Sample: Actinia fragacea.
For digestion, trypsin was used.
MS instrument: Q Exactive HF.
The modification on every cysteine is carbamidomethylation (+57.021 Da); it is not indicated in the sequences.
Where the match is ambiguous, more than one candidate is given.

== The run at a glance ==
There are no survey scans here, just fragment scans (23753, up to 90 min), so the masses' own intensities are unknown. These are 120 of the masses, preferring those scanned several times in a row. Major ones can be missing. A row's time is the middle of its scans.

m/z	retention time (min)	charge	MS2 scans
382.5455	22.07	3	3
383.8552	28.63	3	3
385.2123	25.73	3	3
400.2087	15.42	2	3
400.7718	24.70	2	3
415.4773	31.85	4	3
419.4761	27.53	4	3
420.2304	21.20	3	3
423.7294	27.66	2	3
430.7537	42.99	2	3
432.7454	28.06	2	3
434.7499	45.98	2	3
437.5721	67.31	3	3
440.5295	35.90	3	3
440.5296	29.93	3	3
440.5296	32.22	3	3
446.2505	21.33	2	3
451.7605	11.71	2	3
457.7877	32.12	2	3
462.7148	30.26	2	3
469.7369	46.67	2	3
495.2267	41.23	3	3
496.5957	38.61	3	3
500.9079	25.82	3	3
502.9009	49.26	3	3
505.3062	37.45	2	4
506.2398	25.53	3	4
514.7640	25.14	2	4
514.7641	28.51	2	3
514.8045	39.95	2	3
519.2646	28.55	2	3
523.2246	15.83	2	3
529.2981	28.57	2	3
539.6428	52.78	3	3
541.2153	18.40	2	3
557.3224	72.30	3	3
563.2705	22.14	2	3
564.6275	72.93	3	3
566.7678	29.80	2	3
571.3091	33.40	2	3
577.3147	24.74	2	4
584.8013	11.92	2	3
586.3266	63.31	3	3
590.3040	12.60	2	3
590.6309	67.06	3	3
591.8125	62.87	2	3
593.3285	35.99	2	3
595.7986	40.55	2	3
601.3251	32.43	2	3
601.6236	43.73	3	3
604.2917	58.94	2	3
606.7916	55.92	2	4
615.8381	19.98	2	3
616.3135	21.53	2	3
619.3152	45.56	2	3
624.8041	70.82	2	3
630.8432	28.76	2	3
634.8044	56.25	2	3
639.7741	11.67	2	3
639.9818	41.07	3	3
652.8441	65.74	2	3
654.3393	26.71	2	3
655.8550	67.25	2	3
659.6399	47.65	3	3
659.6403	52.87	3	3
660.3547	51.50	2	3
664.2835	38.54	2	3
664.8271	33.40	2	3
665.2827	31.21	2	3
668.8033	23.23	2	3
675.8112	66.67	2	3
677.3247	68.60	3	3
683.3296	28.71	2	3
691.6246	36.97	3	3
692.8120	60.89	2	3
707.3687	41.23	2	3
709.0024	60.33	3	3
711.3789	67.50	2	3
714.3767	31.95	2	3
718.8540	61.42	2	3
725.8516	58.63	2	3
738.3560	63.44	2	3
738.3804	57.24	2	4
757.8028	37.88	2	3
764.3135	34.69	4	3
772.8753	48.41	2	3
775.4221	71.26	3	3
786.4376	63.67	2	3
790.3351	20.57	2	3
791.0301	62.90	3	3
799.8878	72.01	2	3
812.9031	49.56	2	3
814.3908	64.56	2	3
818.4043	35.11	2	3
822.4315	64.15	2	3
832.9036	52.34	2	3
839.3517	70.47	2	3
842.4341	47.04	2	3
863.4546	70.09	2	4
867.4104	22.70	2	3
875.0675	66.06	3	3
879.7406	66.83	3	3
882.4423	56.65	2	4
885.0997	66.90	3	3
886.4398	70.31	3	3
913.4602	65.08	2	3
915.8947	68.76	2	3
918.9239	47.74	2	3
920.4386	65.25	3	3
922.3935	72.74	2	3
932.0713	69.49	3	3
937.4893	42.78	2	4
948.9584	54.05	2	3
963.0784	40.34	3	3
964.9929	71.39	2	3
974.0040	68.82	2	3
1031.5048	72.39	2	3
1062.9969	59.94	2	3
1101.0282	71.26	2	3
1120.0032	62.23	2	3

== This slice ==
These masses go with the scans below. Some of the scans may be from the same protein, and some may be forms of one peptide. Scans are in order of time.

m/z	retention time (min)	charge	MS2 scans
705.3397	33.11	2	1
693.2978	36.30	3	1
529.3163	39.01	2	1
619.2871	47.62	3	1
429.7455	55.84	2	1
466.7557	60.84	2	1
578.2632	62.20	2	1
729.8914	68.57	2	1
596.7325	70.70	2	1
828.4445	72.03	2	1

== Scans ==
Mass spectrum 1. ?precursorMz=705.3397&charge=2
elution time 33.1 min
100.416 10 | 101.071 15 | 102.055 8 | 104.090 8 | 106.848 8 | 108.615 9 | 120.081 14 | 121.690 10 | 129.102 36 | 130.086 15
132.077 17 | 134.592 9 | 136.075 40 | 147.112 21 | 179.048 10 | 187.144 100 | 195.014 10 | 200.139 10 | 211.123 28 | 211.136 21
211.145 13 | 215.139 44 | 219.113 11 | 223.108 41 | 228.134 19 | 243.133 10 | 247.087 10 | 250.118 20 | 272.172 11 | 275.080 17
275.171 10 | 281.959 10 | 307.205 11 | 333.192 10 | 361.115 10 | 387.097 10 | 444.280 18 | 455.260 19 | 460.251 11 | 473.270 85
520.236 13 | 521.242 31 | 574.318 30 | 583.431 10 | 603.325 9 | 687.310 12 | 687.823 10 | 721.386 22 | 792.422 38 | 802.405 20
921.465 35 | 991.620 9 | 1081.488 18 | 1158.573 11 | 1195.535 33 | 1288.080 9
Fragment ions: 147.112 y1, 275.171 y2, 473.270 y4, 574.318 y5, 721.386 y6, 792.422 y7, 921.465 y8, 1081.488 y9, 1195.535 y10, 215.139 b2, 129.102 y1-H2O, 130.086 y1-NH3, 455.260 y4-H2O, 187.144 a2, 200.139 internal LN-CO, 219.113 internal AF, 228.134 internal LN, 247.087 internal NC-CO, 275.080 internal NC, 361.115 internal CEA, 101.071 imm. Q, 102.055 imm. E, 120.081 imm. F
Proposed peptides:
* TLNCEAFTPTQK, 99%

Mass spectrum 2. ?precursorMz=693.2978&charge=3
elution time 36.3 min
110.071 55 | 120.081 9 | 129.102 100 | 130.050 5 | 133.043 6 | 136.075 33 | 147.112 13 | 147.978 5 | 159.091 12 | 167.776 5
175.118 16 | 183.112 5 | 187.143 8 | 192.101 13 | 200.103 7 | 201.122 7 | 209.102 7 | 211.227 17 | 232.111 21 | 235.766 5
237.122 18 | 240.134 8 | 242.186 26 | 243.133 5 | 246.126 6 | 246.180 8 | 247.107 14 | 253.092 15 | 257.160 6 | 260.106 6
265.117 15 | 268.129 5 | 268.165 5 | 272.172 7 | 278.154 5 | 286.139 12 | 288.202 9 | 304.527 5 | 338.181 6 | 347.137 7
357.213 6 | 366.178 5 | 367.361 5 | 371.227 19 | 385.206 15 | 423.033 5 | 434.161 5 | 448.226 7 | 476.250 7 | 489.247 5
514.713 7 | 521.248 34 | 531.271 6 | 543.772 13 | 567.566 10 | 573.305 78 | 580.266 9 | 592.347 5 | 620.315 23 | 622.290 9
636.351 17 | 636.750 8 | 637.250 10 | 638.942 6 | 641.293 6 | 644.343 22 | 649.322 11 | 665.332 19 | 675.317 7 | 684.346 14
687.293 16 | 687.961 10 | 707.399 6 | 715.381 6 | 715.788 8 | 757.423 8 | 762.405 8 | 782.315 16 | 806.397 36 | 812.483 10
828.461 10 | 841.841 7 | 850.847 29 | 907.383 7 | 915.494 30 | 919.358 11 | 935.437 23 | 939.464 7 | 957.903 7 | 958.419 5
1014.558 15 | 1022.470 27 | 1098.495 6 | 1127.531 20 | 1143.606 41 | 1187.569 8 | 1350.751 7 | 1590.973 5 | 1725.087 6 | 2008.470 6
Fragment ions: 175.118 y1, 521.248 y4, 620.315 y5, 806.397 y6, 935.437 y7, 1022.470 y8, 580.266 y9^2+, 782.315 y12^2+, 850.847 y13^2+, 567.566 y13^3+, 907.383 y14^2+, 957.903 y15^2+, 638.942 y15^3+, 265.117 b2, 919.358 b7, 636.750 b10^2+, 257.160 y2-NH3, 841.841 y13-H2O^2+, 247.107 b2-H2O, 237.122 a2, 687.293 prec-H2O^3+, 347.137 internal VSC, 366.178 internal IHD, 110.071 imm. H, 133.043 imm. C(cam), 136.075 imm. Y, 159.091 imm. W, 637.250 b10^2+ isotope
Proposed peptides:
* YTIHDECHSEWVSCVR, 99%

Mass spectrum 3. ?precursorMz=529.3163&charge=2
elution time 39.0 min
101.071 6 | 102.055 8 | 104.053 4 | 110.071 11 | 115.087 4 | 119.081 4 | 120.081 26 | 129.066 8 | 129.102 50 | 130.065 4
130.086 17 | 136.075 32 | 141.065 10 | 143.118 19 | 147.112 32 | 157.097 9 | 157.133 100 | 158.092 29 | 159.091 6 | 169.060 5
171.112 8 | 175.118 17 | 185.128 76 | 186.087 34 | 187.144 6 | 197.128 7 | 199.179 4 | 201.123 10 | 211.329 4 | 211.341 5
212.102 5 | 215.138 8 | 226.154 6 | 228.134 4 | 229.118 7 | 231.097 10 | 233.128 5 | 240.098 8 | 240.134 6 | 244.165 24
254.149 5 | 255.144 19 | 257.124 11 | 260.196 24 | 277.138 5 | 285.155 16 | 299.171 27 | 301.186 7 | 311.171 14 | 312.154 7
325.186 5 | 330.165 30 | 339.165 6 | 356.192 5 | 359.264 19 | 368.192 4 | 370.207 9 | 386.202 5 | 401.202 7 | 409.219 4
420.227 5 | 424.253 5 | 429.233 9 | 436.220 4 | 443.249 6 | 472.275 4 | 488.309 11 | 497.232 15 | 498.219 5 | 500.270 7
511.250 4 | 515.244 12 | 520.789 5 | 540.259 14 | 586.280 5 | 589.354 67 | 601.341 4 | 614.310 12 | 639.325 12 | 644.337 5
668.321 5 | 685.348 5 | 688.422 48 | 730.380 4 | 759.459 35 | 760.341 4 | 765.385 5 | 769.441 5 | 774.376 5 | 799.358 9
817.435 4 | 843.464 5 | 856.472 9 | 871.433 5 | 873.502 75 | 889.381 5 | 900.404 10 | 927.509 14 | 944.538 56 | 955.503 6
Fragment ions: 147.112 y1, 260.196 y2, 359.264 y3, 488.309 y4, 589.354 y5, 688.422 y6, 759.459 y7, 873.502 y8, 944.538 y9, 185.128 b2, 299.171 b3, 370.207 b4, 129.102 y1-H2O, 130.086 y1-NH3, 856.472 y8-NH3, 927.509 y9-NH3, 157.133 a2, 143.118 internal AV-CO, 158.092 internal AN-CO, 171.112 internal AV, 186.087 internal AN, 201.123 internal VT, 229.118 internal EV, 231.097 internal TE, 257.124 internal ANA, 285.155 internal NAV, 312.154 internal VTE-H2O, 330.165 internal VTE, 356.192 internal ANAV, 386.202 internal NAVT, 401.202 internal AVTE, 429.233 internal VTEV, 443.249 internal TEVI, 102.055 imm. E
Proposed peptides:
* IANAVTEVIK, 99%

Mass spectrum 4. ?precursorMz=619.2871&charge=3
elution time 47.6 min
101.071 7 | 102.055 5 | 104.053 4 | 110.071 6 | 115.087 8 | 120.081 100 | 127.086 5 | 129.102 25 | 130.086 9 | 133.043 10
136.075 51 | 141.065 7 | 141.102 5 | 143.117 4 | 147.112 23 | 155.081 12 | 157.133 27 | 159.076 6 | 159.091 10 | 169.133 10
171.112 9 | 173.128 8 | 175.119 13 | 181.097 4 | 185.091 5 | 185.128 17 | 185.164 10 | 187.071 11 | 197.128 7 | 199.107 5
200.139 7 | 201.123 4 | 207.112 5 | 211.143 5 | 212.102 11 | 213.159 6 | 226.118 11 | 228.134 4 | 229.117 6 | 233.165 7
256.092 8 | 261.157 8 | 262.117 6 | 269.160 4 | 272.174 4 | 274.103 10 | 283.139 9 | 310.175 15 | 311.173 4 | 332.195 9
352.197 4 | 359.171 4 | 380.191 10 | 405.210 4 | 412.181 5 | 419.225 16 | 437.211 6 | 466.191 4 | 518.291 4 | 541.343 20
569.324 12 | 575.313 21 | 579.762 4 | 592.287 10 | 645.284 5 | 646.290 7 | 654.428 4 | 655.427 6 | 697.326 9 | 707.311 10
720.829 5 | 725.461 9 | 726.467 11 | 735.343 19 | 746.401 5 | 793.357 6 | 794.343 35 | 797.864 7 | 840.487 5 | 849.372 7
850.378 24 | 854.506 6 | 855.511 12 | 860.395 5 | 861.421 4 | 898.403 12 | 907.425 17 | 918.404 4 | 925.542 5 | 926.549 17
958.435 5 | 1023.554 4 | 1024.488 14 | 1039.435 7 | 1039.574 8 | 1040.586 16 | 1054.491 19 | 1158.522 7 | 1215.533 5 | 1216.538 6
Fragment ions: 147.112 y1, 261.157 y2, 419.225 y4, 518.291 y5, 575.313 y6, 735.343 y7, 898.403 y8, 1158.522 y10, 579.762 y10^2+, 1215.533 y11, 720.829 y13^2+, 797.864 y15^2+, 262.117 b3, 359.171 b4, 958.435 b10, 129.102 y1-H2O, 130.086 y1-NH3, 283.139 internal GPQ, 380.191 internal PGPQ, 437.211 internal PGPQG, 101.071 imm. Q, 120.081 imm. F, 133.043 imm. C(cam), 136.075 imm. Y, 1216.538 y11 isotope
Proposed peptides:
* GGFPGPQGPYYCGVGTNK, 99%

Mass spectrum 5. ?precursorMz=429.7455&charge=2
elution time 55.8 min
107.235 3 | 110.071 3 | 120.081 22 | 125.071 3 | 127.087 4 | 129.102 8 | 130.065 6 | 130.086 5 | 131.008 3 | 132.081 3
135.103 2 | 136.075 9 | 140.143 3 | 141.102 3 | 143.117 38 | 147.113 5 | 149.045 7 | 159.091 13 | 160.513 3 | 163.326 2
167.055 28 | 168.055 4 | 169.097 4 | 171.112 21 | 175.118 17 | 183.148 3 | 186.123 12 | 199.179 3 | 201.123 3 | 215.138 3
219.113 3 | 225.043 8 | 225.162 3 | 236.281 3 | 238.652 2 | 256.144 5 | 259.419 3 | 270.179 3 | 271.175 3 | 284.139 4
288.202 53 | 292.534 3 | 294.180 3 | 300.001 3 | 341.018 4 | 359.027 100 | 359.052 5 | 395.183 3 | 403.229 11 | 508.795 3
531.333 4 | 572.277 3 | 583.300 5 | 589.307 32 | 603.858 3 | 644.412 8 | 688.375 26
Fragment ions: 175.118 y1, 288.202 y2, 403.229 y3, 589.307 y4, 688.375 y5, 171.112 b2, 270.179 b3, 271.175 y2-NH3, 572.277 y4-NH3, 143.117 a2, 159.091 imm. W
Proposed peptides:
* GLVWDLR, 99%

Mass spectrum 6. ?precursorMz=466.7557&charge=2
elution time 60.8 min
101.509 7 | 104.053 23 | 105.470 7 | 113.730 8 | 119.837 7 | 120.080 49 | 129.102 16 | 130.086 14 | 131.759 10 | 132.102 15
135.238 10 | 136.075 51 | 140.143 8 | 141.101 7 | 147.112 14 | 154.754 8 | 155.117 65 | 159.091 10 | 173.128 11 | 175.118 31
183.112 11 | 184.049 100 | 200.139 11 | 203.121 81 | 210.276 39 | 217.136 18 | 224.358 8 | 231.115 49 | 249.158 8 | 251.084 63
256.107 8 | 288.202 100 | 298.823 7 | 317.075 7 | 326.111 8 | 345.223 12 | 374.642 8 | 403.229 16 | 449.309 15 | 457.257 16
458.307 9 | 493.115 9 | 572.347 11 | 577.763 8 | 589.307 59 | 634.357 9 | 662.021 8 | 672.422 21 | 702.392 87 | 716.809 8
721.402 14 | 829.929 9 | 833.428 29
Fragment ions: 175.118 y1, 288.202 y2, 403.229 y3, 589.307 y4, 702.392 y5, 833.428 y6, 231.115 b2, 203.121 a2, 104.053 imm. M, 159.091 imm. W
Proposed peptides:
* VMIWDLR, 99%

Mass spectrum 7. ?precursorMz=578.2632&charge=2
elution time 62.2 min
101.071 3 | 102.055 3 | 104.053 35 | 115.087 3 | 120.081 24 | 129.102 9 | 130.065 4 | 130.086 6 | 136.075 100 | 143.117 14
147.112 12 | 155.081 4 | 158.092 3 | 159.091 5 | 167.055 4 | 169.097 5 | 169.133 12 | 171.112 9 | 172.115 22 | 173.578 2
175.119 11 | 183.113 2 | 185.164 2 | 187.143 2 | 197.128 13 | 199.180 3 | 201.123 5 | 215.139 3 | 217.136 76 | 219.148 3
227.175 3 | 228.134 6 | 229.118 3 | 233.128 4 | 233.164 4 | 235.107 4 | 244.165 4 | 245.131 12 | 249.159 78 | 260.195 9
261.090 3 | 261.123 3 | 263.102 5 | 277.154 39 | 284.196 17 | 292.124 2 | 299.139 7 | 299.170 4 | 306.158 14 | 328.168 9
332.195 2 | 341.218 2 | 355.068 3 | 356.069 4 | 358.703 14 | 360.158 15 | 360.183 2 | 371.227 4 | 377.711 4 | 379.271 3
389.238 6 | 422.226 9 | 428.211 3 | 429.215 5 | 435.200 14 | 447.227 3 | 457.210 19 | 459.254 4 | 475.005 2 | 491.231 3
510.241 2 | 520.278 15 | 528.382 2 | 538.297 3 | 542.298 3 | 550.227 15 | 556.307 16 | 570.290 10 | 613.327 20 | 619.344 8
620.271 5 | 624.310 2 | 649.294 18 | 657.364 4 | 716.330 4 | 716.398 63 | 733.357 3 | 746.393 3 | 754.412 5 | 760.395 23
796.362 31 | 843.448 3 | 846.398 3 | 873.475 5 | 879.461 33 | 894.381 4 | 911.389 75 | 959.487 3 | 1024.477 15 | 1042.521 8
Fragment ions: 175.119 y1, 306.158 y2, 435.200 y3, 550.227 y4, 649.294 y5, 796.362 y6, 911.389 y7, 1024.477 y8, 245.131 b2, 360.158 b3, 158.092 y1-NH3, 217.136 a2, 102.055 imm. E, 104.053 imm. M, 120.081 imm. F
Proposed peptides:
* MLDFVDEMR, 99%
Probable second peptide in the scan: GILLFGPPGTGK/2 at m/z 578.84, with 147.112 y1, 171.112 b2, 284.196 b3, 459.254 y5, 556.307 y6, 613.327 y7, 760.395 y8, 873.475 y9

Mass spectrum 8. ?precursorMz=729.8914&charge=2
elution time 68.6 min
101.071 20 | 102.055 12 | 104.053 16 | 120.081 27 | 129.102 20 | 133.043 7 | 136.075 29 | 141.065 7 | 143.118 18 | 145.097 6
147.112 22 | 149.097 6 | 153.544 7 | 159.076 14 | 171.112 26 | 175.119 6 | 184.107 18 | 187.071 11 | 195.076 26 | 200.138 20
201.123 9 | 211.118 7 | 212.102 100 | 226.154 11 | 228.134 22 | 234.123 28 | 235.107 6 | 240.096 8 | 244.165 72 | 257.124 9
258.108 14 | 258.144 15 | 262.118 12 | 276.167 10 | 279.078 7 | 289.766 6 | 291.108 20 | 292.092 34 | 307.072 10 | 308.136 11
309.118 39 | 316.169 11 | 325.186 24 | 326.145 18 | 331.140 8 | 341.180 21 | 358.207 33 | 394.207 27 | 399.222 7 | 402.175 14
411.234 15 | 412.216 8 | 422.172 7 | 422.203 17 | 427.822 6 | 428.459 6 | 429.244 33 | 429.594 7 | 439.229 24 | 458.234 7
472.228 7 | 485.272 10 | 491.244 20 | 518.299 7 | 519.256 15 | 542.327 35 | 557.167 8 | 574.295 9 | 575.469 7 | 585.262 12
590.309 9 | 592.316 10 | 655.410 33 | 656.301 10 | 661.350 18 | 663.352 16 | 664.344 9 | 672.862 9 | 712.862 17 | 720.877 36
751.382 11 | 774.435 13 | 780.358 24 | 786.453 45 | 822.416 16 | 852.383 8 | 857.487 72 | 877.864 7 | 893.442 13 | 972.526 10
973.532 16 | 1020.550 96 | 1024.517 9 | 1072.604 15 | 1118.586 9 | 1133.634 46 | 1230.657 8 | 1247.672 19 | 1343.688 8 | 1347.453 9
Fragment ions: 147.112 y1, 244.165 y2, 358.207 y3, 429.244 y4, 542.327 y5, 655.410 y6, 786.453 y7, 857.487 y8, 1020.550 y9, 1133.634 y10, 1247.672 y11, 672.862 y12^2+, 212.102 b2, 326.145 b3, 439.229 b4, 129.102 y1-H2O, 226.154 y2-H2O, 341.180 y3-NH3, 411.234 y4-H2O, 412.216 y4-NH3, 1230.657 y11-NH3, 195.076 b2-NH3, 308.136 b3-H2O, 309.118 b3-NH3, 422.203 b4-NH3, 585.262 b5-NH3, 656.301 b6-NH3, 184.107 a2, 200.138 internal NL-CO, 228.134 internal NL, 235.107 internal YA, 316.169 internal AML, 325.186 internal PNL, 104.053 imm. M, 136.075 imm. Y
Proposed peptides:
* NPNLYAMLLANPK, 75%

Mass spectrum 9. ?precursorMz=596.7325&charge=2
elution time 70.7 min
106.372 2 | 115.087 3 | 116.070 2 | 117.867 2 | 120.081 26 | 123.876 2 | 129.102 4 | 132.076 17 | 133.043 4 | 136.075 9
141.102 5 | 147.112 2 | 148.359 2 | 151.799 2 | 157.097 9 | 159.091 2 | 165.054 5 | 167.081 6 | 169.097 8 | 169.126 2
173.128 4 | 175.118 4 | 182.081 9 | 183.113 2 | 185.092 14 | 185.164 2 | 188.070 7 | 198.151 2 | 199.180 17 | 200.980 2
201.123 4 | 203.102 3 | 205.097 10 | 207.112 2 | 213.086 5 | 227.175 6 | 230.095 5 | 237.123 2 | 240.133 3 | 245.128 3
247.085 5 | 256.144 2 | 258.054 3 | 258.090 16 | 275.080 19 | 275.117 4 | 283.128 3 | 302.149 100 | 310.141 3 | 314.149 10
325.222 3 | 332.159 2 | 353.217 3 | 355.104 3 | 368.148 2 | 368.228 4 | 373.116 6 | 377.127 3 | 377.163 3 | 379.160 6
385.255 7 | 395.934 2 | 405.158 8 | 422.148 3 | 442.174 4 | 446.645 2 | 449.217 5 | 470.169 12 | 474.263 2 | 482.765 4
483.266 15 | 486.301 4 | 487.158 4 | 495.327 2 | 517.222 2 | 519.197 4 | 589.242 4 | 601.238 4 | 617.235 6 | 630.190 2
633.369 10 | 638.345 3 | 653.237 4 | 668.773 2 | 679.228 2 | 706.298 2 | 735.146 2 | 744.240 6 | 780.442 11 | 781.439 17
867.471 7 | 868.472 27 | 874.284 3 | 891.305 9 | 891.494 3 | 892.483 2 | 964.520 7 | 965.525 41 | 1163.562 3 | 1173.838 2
Fragment ions: 205.097 y1, 302.149 y2, 449.217 y3, 706.298 y5, 275.080 b2, 487.158 b4, 744.240 b6, 891.305 b7, 258.054 b2-NH3, 355.104 b3-NH3, 874.284 b7-NH3, 247.085 a2, 310.141 internal PDP, 373.116 internal CPD, 405.158 internal PCF, 470.169 internal CPDP, 617.235 internal PDPCF, 120.081 imm. F, 133.043 imm. C(cam), 159.091 imm. W
Proposed peptides:
* NCPDPCFPW, 99%

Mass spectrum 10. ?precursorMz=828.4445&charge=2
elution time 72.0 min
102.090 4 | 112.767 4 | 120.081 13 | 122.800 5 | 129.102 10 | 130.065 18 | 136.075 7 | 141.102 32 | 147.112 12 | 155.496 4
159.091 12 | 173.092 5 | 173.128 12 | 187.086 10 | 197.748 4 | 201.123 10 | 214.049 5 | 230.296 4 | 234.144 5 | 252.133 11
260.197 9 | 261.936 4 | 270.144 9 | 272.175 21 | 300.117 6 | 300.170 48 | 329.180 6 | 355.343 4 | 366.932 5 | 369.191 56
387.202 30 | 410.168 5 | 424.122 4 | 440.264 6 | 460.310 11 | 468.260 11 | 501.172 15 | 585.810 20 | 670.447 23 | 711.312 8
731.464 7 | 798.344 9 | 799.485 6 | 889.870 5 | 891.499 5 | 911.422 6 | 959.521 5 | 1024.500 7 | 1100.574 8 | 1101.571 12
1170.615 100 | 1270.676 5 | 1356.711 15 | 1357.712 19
Fragment ions: 147.112 y1, 260.197 y2, 460.310 y4, 670.447 y6, 799.485 y7, 959.521 y8, 1170.615 y10, 585.810 y10^2+, 1356.711 y12, 300.170 b2, 387.202 b3, 129.102 y1-H2O, 369.191 b3-H2O, 468.260 b4-H2O, 272.175 a2, 173.128 internal IS-CO, 201.123 internal IS, 501.172 internal PNCE, 711.312 internal PNCEPI, 159.091 imm. W, 1357.712 y12 isotope
Proposed peptides:
* LWSVPNCEPISILK, 99%

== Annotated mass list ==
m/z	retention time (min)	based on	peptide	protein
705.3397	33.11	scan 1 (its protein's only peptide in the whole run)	TLNCEAFTPTQK	Protein Smaug homolog 1-like (A0A6P8IUK8) (rests on one peptide)
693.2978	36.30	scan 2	YTIHDECHSEWVSCVR	Small ribosomal subunit protein RACK1 (A0A6P8HXZ7)
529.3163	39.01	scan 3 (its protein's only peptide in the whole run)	IANAVTEVIK	Uncharacterized protein LOC116299097 (A0A6P8ICP7) (rests on one peptide)
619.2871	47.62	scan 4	GGFPGPQGPYYCGVGTNK	Glutamine synthetase (A0A6P8II22)
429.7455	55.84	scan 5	GLVWDLR	U4/U6 small nuclear ribonucleoprotein Prp4-like (A0A6P8ISD1)
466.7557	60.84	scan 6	VMIWDLR	U4/U6 small nuclear ribonucleoprotein Prp4-like (A0A6P8ISD1)
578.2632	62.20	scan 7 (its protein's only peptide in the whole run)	MLDFVDEMR	Protein kinase C (A0A6P8INK0) (rests on one peptide)
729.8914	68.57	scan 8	NPNLYAMLLANPK (uncertain)	-
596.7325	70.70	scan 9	NCPDPCFPW	Acid ceramidase (A0A6P8H9A2)
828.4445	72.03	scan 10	LWSVPNCEPISILK	U4/U6 small nuclear ribonucleoprotein Prp4-like (A0A6P8ISD1)

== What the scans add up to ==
- Scans 5, 6 and 10: 3 peptides of U4/U6 small nuclear ribonucleoprotein Prp4-like (LOC116303697, A0A6P8ISD1, Actinia tenebrosa). These scans cover residues 258-271, 390-396 and 432-438 of its 520 residues.